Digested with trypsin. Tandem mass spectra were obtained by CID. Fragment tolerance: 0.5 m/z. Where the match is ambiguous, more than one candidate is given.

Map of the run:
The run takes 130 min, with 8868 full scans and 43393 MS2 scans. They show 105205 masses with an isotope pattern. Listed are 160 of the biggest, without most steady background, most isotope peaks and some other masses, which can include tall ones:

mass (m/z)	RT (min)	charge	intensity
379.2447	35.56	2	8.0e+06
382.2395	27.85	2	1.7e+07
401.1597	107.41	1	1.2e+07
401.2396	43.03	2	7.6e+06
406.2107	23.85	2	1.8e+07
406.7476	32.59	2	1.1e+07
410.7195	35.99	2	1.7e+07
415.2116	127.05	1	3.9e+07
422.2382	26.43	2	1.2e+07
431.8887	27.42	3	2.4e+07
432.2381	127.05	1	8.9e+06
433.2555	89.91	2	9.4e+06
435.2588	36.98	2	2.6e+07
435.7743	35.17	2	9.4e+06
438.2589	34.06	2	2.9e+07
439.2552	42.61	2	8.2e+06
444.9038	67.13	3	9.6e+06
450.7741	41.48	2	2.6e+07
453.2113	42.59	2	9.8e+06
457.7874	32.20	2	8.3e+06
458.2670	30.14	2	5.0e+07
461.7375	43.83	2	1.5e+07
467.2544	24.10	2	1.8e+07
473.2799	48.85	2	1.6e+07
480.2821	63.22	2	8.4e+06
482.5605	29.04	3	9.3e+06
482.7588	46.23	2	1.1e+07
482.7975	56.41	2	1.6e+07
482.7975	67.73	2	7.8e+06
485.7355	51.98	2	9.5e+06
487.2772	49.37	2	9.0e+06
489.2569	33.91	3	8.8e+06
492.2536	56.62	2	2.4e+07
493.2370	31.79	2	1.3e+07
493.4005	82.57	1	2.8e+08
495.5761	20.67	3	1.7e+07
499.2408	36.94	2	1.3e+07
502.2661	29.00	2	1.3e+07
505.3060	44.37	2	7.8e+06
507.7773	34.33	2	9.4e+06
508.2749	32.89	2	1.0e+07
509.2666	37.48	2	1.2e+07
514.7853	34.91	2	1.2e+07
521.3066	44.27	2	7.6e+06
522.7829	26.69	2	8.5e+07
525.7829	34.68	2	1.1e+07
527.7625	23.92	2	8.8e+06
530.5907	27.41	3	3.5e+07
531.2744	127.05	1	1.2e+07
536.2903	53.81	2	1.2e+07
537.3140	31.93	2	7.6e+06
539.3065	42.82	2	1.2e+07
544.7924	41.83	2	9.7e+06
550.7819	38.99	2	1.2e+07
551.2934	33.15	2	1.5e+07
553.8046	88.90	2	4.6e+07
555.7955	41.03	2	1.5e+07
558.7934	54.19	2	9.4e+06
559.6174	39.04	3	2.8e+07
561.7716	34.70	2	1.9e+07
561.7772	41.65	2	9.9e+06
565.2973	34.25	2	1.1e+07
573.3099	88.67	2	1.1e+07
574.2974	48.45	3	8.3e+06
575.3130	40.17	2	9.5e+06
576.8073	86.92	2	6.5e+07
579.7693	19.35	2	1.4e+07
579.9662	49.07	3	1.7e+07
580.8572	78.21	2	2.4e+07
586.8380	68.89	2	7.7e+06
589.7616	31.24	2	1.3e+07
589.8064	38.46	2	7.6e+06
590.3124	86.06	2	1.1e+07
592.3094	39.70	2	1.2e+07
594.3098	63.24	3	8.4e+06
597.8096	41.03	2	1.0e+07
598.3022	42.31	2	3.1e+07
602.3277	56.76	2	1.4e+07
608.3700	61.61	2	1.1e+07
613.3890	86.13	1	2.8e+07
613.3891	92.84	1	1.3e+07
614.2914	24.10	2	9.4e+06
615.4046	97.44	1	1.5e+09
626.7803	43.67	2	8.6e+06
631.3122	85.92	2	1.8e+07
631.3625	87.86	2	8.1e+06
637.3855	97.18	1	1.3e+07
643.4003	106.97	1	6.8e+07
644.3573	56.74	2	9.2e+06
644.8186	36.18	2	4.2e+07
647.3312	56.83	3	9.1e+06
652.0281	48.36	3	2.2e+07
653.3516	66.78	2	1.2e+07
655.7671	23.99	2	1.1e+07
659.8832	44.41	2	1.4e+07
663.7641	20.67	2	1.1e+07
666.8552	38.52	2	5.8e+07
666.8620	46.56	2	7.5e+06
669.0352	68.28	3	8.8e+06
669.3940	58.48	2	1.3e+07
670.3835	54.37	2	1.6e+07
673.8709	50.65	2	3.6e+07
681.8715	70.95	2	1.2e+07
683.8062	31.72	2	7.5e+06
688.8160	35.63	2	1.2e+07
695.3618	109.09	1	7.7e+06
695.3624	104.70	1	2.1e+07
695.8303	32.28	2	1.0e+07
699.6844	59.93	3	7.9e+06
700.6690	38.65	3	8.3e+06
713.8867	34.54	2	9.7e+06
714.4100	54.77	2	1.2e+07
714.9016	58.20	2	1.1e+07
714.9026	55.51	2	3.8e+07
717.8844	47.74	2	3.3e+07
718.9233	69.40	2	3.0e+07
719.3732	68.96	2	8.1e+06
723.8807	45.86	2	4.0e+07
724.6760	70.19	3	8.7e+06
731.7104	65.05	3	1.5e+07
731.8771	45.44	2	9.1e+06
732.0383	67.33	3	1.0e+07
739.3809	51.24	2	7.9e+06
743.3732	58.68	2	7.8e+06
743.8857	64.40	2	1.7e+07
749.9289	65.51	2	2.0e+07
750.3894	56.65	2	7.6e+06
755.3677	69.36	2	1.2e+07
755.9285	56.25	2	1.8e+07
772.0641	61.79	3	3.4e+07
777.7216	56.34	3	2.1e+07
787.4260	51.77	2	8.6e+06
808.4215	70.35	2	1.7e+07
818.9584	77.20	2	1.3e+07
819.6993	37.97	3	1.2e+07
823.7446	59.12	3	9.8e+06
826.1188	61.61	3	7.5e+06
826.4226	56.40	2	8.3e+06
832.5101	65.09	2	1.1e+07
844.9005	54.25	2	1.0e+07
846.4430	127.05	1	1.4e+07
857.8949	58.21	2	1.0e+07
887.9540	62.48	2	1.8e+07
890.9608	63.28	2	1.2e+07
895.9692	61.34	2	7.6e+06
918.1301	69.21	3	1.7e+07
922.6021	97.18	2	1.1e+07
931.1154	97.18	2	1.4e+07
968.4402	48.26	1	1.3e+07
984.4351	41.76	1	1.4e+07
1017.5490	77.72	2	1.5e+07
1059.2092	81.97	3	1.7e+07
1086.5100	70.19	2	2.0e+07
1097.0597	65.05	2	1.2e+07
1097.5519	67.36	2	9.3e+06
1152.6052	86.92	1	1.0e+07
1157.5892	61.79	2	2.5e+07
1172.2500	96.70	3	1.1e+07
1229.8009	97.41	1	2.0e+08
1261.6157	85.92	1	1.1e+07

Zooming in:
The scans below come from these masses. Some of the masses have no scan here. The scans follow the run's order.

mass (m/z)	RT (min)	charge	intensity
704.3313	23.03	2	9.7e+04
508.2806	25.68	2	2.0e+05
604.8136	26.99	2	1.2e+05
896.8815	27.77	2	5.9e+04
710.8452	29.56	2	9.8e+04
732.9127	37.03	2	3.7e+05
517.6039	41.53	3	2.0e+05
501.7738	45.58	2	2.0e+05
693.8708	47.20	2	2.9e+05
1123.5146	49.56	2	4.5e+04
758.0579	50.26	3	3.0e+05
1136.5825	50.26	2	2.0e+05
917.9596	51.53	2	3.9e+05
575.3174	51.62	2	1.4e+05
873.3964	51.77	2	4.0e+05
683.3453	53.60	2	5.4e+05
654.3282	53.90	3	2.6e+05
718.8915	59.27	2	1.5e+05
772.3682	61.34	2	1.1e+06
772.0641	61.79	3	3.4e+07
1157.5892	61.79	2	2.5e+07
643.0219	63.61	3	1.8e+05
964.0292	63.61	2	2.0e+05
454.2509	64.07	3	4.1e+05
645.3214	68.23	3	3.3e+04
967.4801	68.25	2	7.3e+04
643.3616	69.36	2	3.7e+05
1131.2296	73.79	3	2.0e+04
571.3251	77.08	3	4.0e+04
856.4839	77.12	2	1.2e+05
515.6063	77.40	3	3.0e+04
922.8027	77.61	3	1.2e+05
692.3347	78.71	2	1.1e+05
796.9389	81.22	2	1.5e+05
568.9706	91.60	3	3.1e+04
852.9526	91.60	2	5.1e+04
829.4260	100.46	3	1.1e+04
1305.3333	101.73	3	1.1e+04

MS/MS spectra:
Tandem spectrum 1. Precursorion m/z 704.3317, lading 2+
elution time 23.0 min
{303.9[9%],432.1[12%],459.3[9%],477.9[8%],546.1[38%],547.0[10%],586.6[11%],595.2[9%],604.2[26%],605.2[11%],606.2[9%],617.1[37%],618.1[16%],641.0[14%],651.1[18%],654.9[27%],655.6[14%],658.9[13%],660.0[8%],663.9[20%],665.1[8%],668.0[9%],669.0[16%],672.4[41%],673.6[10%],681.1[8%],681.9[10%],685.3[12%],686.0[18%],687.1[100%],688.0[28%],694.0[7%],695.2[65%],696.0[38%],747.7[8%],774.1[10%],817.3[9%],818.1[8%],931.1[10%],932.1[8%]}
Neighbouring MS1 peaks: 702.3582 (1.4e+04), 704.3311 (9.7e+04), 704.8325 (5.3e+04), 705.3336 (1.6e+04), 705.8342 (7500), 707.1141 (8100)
Candidate: VTEM(+15.99)NLSANQER (0.99)
Labelled peaks: 303.9 = y2, 432.1 = y3, 546.1 = y4, 547.0 = y4 isotope, 604.2 = y10++, 617.1 = y5, 618.1 = y5 isotope, 654.9 = y11++, 687.1 = b6-NH3 or y6-NH3, 695.2 = p-H2O++, 774.1 = b7-NH3, 817.3 = y7

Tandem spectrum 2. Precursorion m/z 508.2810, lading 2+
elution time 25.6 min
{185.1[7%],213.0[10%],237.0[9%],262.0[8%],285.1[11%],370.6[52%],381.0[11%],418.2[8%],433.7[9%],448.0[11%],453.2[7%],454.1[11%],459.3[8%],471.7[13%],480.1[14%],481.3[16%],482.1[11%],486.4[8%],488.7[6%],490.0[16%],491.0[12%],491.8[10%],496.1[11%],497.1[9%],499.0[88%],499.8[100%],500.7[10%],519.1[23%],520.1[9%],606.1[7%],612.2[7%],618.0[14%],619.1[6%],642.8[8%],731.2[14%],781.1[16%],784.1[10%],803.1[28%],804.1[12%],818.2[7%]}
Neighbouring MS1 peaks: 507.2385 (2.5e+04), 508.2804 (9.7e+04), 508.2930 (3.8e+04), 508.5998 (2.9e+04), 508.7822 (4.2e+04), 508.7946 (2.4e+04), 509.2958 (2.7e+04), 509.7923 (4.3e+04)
Candidate: QGVIVAADSR (0.99)
Labelled peaks: 262.0 = y2, 285.1 = b3, 381.0 = b4-NH3, 448.0 = y4, 480.1 = b5-NH3, 499.0 = p-H2O++, 519.1 = y5, 520.1 = y5 isotope, 618.0 = y6, 619.1 = y6 isotope, 731.2 = y7

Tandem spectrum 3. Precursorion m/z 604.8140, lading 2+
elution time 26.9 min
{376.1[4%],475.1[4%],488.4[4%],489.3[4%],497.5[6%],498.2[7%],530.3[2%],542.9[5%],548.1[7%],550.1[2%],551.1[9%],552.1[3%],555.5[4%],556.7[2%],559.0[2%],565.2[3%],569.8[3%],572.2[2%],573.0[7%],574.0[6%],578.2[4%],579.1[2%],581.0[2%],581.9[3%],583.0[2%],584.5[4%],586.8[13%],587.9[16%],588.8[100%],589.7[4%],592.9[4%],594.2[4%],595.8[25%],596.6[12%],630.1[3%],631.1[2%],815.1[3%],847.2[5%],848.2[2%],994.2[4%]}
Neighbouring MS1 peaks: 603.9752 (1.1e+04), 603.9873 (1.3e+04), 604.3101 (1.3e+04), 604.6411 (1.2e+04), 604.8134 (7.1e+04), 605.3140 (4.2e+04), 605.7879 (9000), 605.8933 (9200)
Candidate: ITM(+15.99)GTTLVNDK (0.99)
Labelled peaks: 376.1 = y3, 475.1 = y4, 587.9 = y5, 595.8 = p-H2O++, 847.2 = y8, 848.2 = y8 isotope, 994.2 = y9

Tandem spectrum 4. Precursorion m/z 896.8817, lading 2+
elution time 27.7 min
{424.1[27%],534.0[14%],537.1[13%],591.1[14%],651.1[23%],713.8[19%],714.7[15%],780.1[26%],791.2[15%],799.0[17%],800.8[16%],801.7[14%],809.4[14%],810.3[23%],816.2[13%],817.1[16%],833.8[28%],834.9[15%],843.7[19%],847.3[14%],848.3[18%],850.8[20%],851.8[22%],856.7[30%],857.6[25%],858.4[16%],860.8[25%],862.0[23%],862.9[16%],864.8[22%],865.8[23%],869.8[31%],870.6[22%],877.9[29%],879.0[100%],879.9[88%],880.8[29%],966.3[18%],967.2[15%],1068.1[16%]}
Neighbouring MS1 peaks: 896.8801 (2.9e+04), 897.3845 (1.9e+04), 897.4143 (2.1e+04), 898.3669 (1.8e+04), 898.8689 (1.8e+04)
Candidate: SSTTM(+15.99)DSTADENLNYK (0.90)
Labelled peaks: 424.1 = y3, 537.1 = y4, 651.1 = y5, 780.1 = y6, 966.3 = y8

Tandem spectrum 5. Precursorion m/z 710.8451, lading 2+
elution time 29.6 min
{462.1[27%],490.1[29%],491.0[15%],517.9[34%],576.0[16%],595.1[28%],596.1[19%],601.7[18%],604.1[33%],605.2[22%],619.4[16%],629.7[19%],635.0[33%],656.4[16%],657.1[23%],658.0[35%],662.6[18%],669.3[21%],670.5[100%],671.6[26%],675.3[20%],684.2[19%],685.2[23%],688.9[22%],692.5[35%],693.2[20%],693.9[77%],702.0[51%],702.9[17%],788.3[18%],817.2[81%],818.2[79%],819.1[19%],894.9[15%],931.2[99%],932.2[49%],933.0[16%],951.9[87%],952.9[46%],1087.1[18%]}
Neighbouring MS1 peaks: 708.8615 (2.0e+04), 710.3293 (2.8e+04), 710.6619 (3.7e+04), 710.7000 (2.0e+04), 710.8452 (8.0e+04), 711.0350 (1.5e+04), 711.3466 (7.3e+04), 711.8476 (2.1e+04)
Candidate: FADGVNPTTGNATR (0.90)
Labelled peaks: 462.1 = a5, 490.1 = b5, 517.9 = y5, 576.0 = a6, 601.7 = y12++, 604.1 = b6, 684.2 = b7-NH3, 702.0 = p-H2O++, 817.2 = y8, 931.2 = y9, 932.2 = y9 isotope, 1087.1 = y11

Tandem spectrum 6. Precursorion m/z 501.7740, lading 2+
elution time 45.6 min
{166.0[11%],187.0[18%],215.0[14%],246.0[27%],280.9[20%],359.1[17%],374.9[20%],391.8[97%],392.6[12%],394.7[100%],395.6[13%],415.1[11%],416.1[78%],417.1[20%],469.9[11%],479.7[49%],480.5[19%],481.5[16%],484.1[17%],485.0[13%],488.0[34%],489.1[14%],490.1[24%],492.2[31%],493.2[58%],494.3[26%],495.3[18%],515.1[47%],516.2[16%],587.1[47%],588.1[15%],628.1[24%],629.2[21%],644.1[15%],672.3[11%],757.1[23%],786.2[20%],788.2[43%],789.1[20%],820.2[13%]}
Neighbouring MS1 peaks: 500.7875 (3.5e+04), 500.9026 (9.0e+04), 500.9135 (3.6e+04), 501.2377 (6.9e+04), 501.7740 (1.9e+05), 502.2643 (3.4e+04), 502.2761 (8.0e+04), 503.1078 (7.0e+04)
Candidate: DVC(+57.02)IVGIAR (0.99)
Labelled peaks: 187.0 = a2, 246.0 = y2, 359.1 = y3, 374.9 = b3, 394.7 = y7++, 416.1 = y4, 417.1 = y4 isotope, 469.9 = b4-H2O, 488.0 = b4, 489.1 = b4 isotope, 515.1 = y5, 516.2 = y5 isotope, 587.1 = b5, 588.1 = b5 isotope, 628.1 = y6, 644.1 = b6, 757.1 = b7, 788.2 = y7, 789.1 = y7 isotope

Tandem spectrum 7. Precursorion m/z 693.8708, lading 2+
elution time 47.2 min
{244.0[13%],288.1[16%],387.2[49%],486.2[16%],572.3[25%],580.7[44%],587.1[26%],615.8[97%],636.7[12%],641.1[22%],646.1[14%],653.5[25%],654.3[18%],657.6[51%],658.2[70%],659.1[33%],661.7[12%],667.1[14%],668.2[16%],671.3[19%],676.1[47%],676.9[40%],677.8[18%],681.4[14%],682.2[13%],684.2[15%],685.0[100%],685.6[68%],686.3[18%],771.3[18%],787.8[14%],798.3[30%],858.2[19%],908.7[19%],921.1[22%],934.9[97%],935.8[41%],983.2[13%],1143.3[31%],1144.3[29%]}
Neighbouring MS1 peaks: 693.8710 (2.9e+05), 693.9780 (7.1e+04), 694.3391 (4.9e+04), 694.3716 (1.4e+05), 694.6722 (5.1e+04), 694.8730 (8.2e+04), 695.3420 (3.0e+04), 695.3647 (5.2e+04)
Candidate: NEGGGNSLATVVLR (0.99)
Labelled peaks: 244.0 = b2, 288.1 = y2, 387.2 = y3, 486.2 = y4, 572.3 = y12++, 587.1 = y5, 615.8 = b7, 636.7 = y13++, 641.1 = y6-NH3, 658.2 = y6, 659.1 = y6 isotope, 685.0 = p-H2O++, 685.6 = p-NH3++, 771.3 = y7, 858.2 = y8, 983.2 = b11-NH3, 1143.3 = y12

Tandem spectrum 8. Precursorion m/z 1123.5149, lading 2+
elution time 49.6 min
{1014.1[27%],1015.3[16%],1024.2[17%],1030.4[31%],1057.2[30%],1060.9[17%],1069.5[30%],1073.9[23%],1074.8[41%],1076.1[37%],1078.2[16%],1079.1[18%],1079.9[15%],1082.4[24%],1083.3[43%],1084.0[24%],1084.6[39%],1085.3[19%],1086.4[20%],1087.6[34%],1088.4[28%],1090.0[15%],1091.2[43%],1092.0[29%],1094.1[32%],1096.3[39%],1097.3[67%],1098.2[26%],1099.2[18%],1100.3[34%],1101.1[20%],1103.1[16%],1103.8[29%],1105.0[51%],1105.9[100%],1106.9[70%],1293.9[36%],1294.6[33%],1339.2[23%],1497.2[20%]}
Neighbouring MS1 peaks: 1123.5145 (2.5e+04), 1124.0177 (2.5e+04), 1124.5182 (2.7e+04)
Candidate: HAAQLC(+57.02)LLAEDC(+57.02)DQPDYVK (0.60)
Labelled peaks: 1024.2 = y8

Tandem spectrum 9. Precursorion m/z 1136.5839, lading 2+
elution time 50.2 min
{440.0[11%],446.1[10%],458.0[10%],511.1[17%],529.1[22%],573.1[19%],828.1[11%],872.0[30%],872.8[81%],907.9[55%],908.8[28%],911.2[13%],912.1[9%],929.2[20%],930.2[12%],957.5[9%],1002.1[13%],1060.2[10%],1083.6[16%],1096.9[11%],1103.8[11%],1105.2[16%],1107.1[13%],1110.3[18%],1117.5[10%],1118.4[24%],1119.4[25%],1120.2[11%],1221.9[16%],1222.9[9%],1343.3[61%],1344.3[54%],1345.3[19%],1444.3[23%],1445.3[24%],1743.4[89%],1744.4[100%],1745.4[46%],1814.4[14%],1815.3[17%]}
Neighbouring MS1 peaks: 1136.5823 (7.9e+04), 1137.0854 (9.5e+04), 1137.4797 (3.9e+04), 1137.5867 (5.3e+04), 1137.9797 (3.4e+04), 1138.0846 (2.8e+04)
Candidate: ASAEVAPTTTPLQETETVEVAK (0.90)
Labelled peaks: 440.0 = b5-H2O, 446.1 = y4, 458.0 = b5, 511.1 = b6-H2O, 529.1 = b6, 828.1 = b9, 872.8 = y16++, 907.9 = y17++, 911.2 = b10-H2O, 912.1 = b10-H2O isotope, 929.2 = b10, 930.2 = b10 isotope, 957.5 = y18++, 1343.3 = y12, 1344.3 = y12 isotope

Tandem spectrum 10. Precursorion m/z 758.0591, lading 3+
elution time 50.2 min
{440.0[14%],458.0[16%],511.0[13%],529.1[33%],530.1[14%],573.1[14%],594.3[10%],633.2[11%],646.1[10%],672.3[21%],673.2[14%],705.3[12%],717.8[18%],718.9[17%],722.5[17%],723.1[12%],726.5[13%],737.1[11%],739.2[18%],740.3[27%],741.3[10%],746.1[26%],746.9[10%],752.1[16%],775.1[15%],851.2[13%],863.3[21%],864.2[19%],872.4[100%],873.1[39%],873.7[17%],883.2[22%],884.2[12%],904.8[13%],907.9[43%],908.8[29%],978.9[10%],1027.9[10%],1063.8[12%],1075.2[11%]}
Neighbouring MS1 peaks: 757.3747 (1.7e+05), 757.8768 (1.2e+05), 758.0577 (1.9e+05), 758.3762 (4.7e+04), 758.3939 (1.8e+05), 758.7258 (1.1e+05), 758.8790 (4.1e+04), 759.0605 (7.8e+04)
Same neutral mass as scan 9, at another charge and at about the same time. The peaks in common include scan 9's b5, b6, y16++ and y17++.
Candidate: ASAEVAPTTTPLQETETVEVAK (0.90)
Labelled peaks: 440.0 = b5-H2O, 458.0 = b5, 511.0 = b6-H2O, 529.1 = b6, 530.1 = b6 isotope, 646.1 = y6, 672.3 = y12++, 723.1 = y13++, 752.1 = p-H2O+++, 775.1 = y7, 872.4 = y16++, 907.9 = y17++, 1027.9 = b20++, 1063.8 = b21++

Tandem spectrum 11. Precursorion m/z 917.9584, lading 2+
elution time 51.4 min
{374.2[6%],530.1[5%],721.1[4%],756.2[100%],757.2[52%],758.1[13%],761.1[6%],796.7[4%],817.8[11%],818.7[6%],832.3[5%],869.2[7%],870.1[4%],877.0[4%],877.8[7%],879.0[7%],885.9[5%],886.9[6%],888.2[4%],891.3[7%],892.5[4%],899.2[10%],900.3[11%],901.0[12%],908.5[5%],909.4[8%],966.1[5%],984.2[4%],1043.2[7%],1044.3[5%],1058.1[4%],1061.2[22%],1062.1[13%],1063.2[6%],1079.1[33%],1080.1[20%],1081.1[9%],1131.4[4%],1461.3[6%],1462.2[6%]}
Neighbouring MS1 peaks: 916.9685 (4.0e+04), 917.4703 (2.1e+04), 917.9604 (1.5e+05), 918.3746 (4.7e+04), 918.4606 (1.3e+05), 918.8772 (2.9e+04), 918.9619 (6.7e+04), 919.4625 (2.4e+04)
Candidate: TVLSSDTM(+15.99)DIPEGVNIK (0.99)
Labelled peaks: 374.2 = y3, 530.1 = y5, 756.2 = y7, 757.2 = y7 isotope, 761.1 = y14++, 817.8 = y15++, 869.2 = y8, 870.1 = y8 isotope, 966.1 = b9, 984.2 = y9, 1061.2 = b10-H2O, 1062.1 = b10-H2O isotope, 1079.1 = b10, 1080.1 = b10 isotope, 1131.4 = y10, 1461.3 = b14, 1462.2 = b14 isotope

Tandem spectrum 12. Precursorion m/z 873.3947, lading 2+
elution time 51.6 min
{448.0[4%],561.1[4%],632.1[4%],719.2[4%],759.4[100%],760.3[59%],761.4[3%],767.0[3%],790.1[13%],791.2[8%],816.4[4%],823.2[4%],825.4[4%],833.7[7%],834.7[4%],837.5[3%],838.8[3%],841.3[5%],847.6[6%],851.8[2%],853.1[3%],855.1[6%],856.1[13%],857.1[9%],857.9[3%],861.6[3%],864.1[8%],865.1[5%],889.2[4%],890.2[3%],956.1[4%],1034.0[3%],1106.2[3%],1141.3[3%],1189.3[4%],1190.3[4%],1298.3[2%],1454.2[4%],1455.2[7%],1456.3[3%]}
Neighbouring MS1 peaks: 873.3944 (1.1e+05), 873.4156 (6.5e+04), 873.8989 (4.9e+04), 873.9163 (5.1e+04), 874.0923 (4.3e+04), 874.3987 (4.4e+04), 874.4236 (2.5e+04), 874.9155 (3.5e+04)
Candidate: YQSFDSEVGTAIEDGK (0.90)
Labelled peaks: 448.0 = y4, 561.1 = y5, 632.1 = y6, 790.1 = y8, 791.2 = y8 isotope, 857.1 = b7, 857.9 = b7 isotope, 889.2 = y9, 956.1 = b8, 1298.3 = b12

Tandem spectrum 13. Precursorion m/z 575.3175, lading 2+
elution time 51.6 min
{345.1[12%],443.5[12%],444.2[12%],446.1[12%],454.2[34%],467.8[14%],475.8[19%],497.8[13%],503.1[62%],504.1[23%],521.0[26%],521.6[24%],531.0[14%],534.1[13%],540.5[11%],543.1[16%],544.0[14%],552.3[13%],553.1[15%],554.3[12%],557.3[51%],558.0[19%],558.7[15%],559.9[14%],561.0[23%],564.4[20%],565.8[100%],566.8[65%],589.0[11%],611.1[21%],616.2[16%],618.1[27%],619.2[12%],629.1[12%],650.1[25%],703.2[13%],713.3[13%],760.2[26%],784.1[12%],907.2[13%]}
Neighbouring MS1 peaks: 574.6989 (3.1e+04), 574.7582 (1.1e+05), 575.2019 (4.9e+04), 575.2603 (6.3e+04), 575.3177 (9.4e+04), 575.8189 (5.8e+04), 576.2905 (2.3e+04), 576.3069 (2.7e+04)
Candidate: ELFGSIGTVAR (0.95)
Labelled peaks: 345.1 = y3, 446.1 = y4, 454.2 = y9++, 503.1 = y5, 504.1 = y5 isotope, 534.1 = b5, 565.8 = p-H2O++, 616.2 = y6, 629.1 = b6-H2O, 703.2 = y7, 760.2 = y8, 907.2 = y9

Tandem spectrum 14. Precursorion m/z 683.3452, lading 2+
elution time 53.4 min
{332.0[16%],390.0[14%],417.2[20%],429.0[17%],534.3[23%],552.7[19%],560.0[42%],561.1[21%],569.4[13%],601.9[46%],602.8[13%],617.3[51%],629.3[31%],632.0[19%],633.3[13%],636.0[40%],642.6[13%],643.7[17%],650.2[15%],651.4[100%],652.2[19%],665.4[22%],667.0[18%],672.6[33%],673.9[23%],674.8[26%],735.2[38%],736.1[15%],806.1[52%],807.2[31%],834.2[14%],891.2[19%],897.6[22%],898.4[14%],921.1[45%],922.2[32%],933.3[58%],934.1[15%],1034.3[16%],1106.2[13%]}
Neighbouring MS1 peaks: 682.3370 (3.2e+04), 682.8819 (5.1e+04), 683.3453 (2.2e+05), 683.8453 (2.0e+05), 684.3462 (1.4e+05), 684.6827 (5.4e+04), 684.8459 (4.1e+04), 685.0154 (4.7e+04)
Candidate: QM(+15.99)RGLFGDRNR (0.35)
Labelled peaks: 560.0 = y4, 561.1 = y4 isotope, 601.9 = b5, 602.8 = b5 isotope, 617.3 = y5, 806.1 = b7, 807.2 = b7 isotope, 921.1 = b8, 922.2 = b8 isotope

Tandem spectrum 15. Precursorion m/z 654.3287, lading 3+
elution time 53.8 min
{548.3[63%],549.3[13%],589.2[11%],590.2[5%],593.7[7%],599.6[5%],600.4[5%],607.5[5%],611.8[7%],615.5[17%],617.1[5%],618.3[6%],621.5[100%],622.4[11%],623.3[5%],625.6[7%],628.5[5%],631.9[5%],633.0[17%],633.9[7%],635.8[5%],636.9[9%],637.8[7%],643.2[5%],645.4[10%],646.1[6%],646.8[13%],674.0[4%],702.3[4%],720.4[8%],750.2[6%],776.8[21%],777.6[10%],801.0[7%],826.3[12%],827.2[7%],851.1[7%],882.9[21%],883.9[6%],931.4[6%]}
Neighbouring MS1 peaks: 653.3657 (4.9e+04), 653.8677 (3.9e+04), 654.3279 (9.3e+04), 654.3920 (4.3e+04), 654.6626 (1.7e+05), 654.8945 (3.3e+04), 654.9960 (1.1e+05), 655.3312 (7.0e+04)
Candidate: VPLVLM(+15.99)N(+0.98)SFNTHDDTLK (0.65) / VPLVLM(+15.99)NSFN(+0.98)THDDTLK (0.25)
Localization is not certain.
Labelled peaks for the leading candidate: 589.2 = y10++ or y15+++, 621.5 = y16+++, 646.8 = y11++, 720.4 = y12++, 776.8 = y13++, 801.0 = b14++, 826.3 = y14++, 882.9 = y15++

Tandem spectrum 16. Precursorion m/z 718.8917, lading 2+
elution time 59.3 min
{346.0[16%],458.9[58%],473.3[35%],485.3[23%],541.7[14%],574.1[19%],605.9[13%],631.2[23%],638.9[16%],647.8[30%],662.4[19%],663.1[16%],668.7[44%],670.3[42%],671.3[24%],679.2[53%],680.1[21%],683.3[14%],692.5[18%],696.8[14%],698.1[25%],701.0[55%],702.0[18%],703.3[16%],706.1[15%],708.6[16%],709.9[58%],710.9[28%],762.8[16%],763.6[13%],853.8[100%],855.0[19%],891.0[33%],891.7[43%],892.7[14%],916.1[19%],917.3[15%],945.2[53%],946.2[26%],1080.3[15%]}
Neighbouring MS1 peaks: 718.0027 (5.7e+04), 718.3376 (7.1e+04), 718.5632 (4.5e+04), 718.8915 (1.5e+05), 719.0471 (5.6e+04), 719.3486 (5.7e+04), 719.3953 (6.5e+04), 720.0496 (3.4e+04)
Candidate: AASQGTTVFSLLNK (0.60)
Labelled peaks: 647.8 = y12++, 683.3 = y13++, 709.9 = p-H2O++

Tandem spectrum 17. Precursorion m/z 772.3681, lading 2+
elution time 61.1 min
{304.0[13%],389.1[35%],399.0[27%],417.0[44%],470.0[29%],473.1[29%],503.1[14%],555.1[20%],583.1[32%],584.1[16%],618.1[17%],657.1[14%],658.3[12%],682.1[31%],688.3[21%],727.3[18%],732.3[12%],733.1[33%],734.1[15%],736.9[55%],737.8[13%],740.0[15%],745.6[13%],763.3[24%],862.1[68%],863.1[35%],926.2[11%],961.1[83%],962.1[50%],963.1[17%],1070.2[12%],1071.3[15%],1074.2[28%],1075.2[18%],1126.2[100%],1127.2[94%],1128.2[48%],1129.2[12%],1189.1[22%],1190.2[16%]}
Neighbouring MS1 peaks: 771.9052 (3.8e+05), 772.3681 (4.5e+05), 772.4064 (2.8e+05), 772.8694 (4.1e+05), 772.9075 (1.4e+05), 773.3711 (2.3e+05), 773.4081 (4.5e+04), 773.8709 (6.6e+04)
Candidate: APWDIVEDDNEIK (0.99)
Labelled peaks: 389.1 = y3, 470.0 = b4, 503.1 = y4, 555.1 = a5, 583.1 = b5, 584.1 = b5 isotope, 618.1 = y5, 682.1 = b6, 688.3 = y11++, 733.1 = y6, 734.1 = y6 isotope, 736.9 = y12++, 763.3 = p-H2O++, 862.1 = y7, 863.1 = y7 isotope, 926.2 = b8, 961.1 = y8, 962.1 = y8 isotope, 1074.2 = y9, 1075.2 = y9 isotope

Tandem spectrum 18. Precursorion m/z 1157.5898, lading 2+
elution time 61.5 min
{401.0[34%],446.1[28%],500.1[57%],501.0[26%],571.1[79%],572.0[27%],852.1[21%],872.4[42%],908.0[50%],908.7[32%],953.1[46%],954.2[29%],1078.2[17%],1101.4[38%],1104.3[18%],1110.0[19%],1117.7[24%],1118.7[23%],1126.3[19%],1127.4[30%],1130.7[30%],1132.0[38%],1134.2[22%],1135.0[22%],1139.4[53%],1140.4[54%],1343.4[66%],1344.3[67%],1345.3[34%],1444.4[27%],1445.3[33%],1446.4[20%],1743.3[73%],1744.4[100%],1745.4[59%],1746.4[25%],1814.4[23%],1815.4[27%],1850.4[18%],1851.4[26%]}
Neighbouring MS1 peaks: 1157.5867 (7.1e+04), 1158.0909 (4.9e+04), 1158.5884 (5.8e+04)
Compared with scan 10, this peptide measures about 42.01 Da heavier. Recurring here: that scan's y16++ and y17++. Shifted by that mass: that scan's b5 to 500.1, b6 to 571.1.
Candidate: (+42.01)-ASAEVAPTTTPLQETETVEVAK (0.90)
Labelled peaks: 401.0 = b4, 446.1 = y4, 500.1 = b5, 501.0 = b5 isotope, 571.1 = b6, 572.0 = b6 isotope, 852.1 = b9-H2O, 872.4 = y16++, 908.0 = y17++, 1101.4 = y21++, 1343.4 = y12, 1444.4 = y13

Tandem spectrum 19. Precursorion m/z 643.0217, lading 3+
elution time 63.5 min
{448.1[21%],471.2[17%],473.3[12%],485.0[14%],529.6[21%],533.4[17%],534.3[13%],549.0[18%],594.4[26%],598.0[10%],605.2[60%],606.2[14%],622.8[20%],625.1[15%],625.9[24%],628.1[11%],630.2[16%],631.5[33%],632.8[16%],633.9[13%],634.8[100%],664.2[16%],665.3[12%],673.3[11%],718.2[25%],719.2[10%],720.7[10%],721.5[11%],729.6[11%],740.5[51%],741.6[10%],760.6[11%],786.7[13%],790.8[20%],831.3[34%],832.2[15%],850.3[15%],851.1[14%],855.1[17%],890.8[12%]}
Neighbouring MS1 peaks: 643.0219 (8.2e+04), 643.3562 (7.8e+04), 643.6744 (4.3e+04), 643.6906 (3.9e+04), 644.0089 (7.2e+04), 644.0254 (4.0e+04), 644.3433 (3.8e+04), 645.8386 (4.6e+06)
Candidate: VQQLEQELQIAQATVTK (0.99)
Labelled peaks: 448.1 = y4, 598.0 = b5, 605.2 = b10++, 630.2 = y6-NH3, 718.2 = y7, 719.2 = y7 isotope, 729.6 = y13++, 740.5 = b13++, 790.8 = b14++, 831.3 = y8, 832.2 = y8 isotope, 850.3 = y15++, 890.8 = b16++

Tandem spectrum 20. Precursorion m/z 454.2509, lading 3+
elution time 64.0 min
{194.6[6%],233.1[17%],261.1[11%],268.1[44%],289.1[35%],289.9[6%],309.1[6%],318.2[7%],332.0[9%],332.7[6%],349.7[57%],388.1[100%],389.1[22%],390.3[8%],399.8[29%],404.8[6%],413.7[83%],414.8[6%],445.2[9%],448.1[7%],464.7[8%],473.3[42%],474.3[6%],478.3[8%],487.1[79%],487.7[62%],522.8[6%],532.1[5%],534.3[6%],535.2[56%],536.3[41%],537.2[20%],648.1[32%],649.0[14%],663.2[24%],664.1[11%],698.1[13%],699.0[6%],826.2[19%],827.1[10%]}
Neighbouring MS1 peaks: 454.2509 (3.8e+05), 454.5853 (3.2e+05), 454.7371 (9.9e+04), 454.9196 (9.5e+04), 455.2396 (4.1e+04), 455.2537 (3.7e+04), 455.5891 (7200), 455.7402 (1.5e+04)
Candidate: GLHLLEYFVNR (0.99)
Labelled peaks: 194.6 = y3++, 268.1 = b5++ or y4++, 289.1 = y2, 332.0 = b6++, 349.7 = y5++, 388.1 = y3, 389.1 = y3 isotope, 413.7 = b7++, 478.3 = b8-H2O++, 487.1 = b8++, 534.3 = b5, 535.2 = y4, 663.2 = b6, 664.1 = b6 isotope, 698.1 = y5, 699.0 = y5 isotope, 826.2 = b7

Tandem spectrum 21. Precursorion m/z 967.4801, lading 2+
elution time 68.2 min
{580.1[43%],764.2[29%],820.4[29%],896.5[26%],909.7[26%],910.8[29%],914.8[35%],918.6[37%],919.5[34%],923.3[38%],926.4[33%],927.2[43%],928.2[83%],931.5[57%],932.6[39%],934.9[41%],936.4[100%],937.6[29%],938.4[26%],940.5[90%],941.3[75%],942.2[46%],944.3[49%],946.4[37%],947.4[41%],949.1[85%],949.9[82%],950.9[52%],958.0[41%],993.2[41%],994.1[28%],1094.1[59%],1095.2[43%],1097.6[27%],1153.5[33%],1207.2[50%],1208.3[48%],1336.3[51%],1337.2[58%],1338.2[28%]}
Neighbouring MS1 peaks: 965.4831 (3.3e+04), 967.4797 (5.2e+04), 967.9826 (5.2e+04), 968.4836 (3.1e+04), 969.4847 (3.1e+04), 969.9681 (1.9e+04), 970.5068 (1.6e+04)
Candidate: APDQSVELTNDAIEYLR (0.90)
Labelled peaks: 580.1 = y4, 764.2 = y6, 993.2 = y8, 994.1 = y8 isotope, 1094.1 = y9, 1095.2 = y9 isotope, 1207.2 = y10, 1208.3 = y10 isotope, 1336.3 = y11

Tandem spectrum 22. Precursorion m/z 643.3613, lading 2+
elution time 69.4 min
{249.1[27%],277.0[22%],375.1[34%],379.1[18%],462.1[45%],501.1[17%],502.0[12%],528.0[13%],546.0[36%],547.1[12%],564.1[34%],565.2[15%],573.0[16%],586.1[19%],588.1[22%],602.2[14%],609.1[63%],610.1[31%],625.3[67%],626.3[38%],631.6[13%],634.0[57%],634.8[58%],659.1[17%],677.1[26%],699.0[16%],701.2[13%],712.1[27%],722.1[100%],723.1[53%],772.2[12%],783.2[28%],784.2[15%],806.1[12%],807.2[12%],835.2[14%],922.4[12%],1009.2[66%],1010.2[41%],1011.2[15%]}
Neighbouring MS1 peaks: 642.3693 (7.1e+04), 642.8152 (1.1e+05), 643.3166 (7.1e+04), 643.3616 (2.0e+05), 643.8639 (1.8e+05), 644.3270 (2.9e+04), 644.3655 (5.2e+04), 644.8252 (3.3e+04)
Candidate: YLSSILFSSIR (0.99)
Labelled peaks: 249.1 = a2, 277.0 = b2, 375.1 = y3, 462.1 = y4, 564.1 = b5, 565.2 = b5 isotope, 609.1 = y5, 610.1 = y5 isotope, 634.0 = p-H2O++, 677.1 = b6, 722.1 = y6, 723.1 = y6 isotope, 835.2 = y7, 922.4 = y8, 1009.2 = y9, 1010.2 = y9 isotope

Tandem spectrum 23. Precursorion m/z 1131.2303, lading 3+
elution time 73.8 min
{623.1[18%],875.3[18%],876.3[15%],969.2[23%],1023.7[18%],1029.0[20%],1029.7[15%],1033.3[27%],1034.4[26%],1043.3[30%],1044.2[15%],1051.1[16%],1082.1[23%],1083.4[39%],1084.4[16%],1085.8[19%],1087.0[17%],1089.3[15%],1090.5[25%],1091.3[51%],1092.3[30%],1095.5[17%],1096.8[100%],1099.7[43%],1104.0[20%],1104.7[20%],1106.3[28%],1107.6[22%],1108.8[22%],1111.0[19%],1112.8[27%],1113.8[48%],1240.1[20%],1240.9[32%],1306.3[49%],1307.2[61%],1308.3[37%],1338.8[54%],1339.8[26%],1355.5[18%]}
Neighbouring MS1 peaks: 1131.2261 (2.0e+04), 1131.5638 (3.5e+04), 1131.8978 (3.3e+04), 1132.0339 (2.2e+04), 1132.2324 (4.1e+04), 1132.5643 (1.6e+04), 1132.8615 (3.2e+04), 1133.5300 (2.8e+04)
Candidate: IEATDASPALLETSSGVSAADVPSSELAVESLM(+15.99)K (0.60) / GRSAEVYLYGSHVTSWKNENGEELLHLSSK with an M+1 precursor (0.05)
More than one sequence is compatible with the scan.
Labelled peaks for the leading candidate: 623.1 = y5, 875.3 = y17++, 969.2 = b10, 1043.3 = b22++, 1091.3 = y22++, 1306.3 = y12

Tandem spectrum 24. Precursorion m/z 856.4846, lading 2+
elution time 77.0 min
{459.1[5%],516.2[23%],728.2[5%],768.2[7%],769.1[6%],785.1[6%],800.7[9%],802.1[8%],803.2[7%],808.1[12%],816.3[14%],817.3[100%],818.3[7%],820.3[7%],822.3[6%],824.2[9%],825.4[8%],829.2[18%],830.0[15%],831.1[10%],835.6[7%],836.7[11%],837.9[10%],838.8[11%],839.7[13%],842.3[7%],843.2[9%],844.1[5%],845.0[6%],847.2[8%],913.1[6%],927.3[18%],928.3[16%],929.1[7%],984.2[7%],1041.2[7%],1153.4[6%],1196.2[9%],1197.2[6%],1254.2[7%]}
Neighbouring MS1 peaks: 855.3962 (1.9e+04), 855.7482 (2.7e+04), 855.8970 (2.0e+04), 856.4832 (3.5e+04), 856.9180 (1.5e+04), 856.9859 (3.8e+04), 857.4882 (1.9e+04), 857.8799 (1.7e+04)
Candidate: ENESVLLGAAVLGAVAAK (0.90)
Labelled peaks: 459.1 = y5, 516.2 = y6, 728.2 = y8, 768.2 = b7-NH3, 785.1 = b7, 824.2 = b8-H2O, 842.3 = b8, 913.1 = b9, 927.3 = y11, 984.2 = b10, 1153.4 = y13

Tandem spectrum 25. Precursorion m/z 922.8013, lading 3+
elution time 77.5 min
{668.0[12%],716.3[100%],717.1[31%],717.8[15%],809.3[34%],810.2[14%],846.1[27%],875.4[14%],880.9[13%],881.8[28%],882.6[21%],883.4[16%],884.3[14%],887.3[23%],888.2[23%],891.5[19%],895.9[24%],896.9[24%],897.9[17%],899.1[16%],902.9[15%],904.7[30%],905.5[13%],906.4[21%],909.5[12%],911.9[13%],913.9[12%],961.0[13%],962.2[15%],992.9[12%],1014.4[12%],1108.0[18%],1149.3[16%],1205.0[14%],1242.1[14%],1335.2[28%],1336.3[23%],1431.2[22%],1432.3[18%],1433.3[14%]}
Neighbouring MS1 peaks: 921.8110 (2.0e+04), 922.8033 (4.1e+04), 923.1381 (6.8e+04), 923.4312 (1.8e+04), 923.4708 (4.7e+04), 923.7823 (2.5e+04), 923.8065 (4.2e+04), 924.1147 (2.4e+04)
Candidate: YEGKPYLAQVWPGAVNFP(+15.99)DFLNPK (0.20) / YEGKPYLAQVWPGAVNFPDFLNP(+15.99)K (0.10)
Localization is not certain.
Labelled peaks for the leading candidate: 668.0 = y12++ or b11++, 716.3 = y13++, 809.3 = y14++, 846.1 = y7, 887.3 = b16++, 961.0 = b17++, 1149.3 = b10, 1205.0 = b21++, 1335.2 = b11, 1336.3 = b11 isotope

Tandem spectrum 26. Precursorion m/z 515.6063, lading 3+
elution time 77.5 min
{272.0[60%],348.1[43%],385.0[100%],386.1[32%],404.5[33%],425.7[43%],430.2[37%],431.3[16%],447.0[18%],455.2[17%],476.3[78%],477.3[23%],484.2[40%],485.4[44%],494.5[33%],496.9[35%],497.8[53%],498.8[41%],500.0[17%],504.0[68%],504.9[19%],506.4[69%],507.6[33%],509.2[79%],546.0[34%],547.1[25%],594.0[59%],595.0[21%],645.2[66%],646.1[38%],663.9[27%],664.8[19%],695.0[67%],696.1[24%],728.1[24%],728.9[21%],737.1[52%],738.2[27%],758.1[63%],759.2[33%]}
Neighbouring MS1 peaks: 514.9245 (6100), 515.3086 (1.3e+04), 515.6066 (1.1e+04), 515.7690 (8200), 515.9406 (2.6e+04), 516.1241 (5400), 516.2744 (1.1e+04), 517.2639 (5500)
Candidate: LSFLYLITGNM(+15.99)EK (0.50)
Labelled peaks: 348.1 = y6++ or b3, 404.5 = y7++, 425.7 = b7++, 476.3 = b8++, 594.0 = y5, 595.0 = y5 isotope, 695.0 = y6, 696.1 = y6 isotope, 737.1 = b6, 738.2 = b6 isotope

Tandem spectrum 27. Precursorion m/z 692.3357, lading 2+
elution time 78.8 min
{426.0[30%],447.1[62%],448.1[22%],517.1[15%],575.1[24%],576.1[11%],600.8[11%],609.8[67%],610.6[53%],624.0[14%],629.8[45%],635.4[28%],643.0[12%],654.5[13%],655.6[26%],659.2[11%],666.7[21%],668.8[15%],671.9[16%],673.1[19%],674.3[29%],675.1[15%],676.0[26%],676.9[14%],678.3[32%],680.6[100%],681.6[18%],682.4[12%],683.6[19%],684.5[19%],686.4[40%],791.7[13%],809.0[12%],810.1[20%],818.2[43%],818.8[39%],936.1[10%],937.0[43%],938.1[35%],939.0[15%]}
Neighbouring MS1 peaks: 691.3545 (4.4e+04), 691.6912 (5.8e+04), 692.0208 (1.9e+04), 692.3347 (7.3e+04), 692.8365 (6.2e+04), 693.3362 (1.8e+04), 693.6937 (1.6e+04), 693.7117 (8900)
Candidate: unidentified

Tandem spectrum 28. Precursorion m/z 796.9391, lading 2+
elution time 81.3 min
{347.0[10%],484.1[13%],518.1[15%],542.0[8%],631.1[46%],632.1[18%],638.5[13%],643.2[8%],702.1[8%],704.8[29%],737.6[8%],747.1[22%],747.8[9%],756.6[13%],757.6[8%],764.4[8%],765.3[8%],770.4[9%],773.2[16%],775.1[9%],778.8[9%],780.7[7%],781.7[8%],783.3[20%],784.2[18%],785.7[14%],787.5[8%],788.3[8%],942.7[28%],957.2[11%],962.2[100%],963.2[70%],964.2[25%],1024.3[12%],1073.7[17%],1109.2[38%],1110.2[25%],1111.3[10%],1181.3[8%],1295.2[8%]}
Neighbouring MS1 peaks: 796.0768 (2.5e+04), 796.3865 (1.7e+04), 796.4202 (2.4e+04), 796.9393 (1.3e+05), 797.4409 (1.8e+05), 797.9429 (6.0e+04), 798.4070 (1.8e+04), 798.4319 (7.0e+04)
Candidate: LALDAFPYELIATR (0.60)
Labelled peaks: 347.0 = y3, 484.1 = b5, 631.1 = b6, 632.1 = b6 isotope, 704.8 = y12++, 962.2 = y8, 963.2 = y8 isotope, 1109.2 = y9, 1110.2 = y9 isotope

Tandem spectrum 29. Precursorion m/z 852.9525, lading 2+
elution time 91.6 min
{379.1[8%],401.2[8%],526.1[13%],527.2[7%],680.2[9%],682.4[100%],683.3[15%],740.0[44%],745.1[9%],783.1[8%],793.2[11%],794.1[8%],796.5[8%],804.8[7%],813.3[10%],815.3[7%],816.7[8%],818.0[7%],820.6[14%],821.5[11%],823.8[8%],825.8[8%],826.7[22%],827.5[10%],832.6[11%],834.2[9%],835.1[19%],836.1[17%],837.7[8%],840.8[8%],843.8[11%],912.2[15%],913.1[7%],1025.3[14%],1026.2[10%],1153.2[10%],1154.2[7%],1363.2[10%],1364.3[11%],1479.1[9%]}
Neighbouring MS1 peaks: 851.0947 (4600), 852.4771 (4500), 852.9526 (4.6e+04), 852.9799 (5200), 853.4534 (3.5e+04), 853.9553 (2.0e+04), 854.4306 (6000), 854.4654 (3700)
Candidate: ILDPLQLEQEFFGR (0.99)
Labelled peaks: 379.1 = y3, 526.1 = y4, 680.2 = b6, 682.4 = y11++, 740.0 = y12++, 783.1 = y6, 793.2 = b7, 796.5 = y13++, 843.8 = p-H2O++, 912.2 = y7, 913.1 = y7 isotope, 1025.3 = y8, 1026.2 = y8 isotope

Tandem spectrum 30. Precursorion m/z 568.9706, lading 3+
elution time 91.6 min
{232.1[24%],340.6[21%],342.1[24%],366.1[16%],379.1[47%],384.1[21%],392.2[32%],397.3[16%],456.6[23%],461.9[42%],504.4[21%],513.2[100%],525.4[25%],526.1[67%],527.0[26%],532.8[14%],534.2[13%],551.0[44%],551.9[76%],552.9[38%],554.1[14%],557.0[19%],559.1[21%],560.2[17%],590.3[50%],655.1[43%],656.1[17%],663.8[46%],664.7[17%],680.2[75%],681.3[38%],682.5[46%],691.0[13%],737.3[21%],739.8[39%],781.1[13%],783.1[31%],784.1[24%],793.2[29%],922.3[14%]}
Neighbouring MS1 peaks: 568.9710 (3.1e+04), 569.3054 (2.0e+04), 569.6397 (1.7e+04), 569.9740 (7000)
The same neutral mass as scan 29, in a different charge state and at about the same time. The peaks in common include that scan's b6, b7, y3, y4, y6, y11++ and y12++.
Candidate: ILDPLQLEQEFFGR (0.99)
Labelled peaks: 232.1 = y2, 340.6 = b6++, 342.1 = b3, 379.1 = y3, 392.2 = y6++, 397.3 = b7++, 456.6 = y7++, 461.9 = b8++, 513.2 = y8++, 526.1 = y4, 527.0 = y4 isotope, 534.2 = b5-H2O, 590.3 = b10++, 655.1 = y5, 656.1 = y5 isotope, 663.8 = b11++, 680.2 = b6, 681.3 = b6 isotope, 682.5 = y11++, 737.3 = b12++, 739.8 = y12++, 783.1 = y6, 793.2 = b7, 922.3 = b8

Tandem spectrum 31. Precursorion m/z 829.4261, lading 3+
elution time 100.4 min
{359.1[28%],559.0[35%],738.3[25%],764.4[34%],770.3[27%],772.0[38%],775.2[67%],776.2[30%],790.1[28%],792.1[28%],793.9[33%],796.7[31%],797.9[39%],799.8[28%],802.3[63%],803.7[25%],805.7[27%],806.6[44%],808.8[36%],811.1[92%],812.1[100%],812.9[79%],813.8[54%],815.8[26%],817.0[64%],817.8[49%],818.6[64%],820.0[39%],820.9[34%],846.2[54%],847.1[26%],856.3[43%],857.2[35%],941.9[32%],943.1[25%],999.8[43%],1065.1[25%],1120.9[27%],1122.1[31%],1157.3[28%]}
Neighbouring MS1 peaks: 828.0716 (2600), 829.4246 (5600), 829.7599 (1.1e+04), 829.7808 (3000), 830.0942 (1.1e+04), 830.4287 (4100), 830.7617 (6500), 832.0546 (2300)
Candidate: ANVAVDEMIQTLNQLASEAEIAR (0.60)
Labelled peaks: 359.1 = y3, 559.0 = y5, 764.4 = b14++, 772.0 = y14++, 775.2 = y7, 776.2 = y7 isotope, 846.2 = y8, 847.1 = y8 isotope, 856.3 = b16++, 999.8 = b19++, 1120.9 = b21++

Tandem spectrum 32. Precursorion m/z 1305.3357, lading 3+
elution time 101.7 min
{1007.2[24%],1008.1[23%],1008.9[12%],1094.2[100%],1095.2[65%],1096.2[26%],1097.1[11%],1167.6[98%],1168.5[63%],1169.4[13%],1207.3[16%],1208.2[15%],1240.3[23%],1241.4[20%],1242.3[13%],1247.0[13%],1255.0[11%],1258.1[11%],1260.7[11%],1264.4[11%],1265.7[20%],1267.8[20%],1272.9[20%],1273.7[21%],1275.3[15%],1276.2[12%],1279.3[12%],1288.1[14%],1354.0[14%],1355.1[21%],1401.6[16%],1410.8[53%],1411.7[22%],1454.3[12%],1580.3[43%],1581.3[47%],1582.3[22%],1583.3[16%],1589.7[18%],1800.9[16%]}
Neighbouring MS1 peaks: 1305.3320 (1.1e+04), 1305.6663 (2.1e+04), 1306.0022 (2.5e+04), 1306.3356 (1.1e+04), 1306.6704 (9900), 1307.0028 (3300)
Candidate: SAGVPVILDAGGM(+15.99)DAPLPPELLSYVDILSPNESELYR (0.60)
Labelled peaks: 1007.2 = y8, 1094.2 = y9, 1095.2 = y9 isotope, 1167.6 = y20++, 1207.3 = y10, 1208.2 = y10 isotope, 1240.3 = b25++, 1272.9 = y22++, 1354.0 = b27++, 1401.6 = b28-H2O++, 1410.8 = b28++, 1454.3 = b29++, 1580.3 = b17 or y29-H2O++

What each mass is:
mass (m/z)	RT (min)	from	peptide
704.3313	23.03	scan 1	VTEM(+15.99)NLSANQER
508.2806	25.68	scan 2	QGVIVAADSR
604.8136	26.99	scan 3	ITM(+15.99)GTTLVNDK
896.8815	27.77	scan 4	SSTTM(+15.99)DSTADENLNYK
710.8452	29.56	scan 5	FADGVNPTTGNATR
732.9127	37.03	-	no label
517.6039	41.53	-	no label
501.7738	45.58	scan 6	DVC(+57.02)IVGIAR
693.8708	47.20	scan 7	NEGGGNSLATVVLR
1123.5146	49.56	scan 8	HAAQLC(+57.02)LLAEDC(+57.02)DQPDYVK (uncertain)
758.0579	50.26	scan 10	ASAEVAPTTTPLQETETVEVAK
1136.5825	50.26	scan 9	ASAEVAPTTTPLQETETVEVAK
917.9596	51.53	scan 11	TVLSSDTM(+15.99)DIPEGVNIK
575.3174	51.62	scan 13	ELFGSIGTVAR
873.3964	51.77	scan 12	YQSFDSEVGTAIEDGK
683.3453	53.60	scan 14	QM(+15.99)RGLFGDRNR (only a guess)
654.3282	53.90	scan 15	VPLVLM(+15.99)N(+0.98)SFNTHDDTLK (site uncertain)
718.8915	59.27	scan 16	AASQGTTVFSLLNK (uncertain)
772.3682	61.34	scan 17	APWDIVEDDNEIK
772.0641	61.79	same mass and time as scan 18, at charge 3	(+42.01)-ASAEVAPTTTPLQETETVEVAK
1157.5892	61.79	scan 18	(+42.01)-ASAEVAPTTTPLQETETVEVAK
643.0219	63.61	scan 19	VQQLEQELQIAQATVTK
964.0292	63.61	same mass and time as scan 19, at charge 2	VQQLEQELQIAQATVTK
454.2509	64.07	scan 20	GLHLLEYFVNR
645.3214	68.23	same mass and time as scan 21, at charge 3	APDQSVELTNDAIEYLR
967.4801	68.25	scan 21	APDQSVELTNDAIEYLR
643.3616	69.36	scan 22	YLSSILFSSIR
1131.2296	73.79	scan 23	IEATDASPALLETSSGVSAADVPSSELAVESLM(+15.99)K (uncertain)
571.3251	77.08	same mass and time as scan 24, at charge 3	ENESVLLGAAVLGAVAAK
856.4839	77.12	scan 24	ENESVLLGAAVLGAVAAK
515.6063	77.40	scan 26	LSFLYLITGNM(+15.99)EK (uncertain)
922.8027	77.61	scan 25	YEGKPYLAQVWPGAVNFP(+15.99)DFLNPK (only a guess)
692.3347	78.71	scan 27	no label
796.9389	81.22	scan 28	LALDAFPYELIATR (uncertain)
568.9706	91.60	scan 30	ILDPLQLEQEFFGR
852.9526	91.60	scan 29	ILDPLQLEQEFFGR
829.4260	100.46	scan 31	ANVAVDEMIQTLNQLASEAEIAR (uncertain)
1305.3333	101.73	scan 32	SAGVPVILDAGGM(+15.99)DAPLPPELLSYVDILSPNESELYR (uncertain)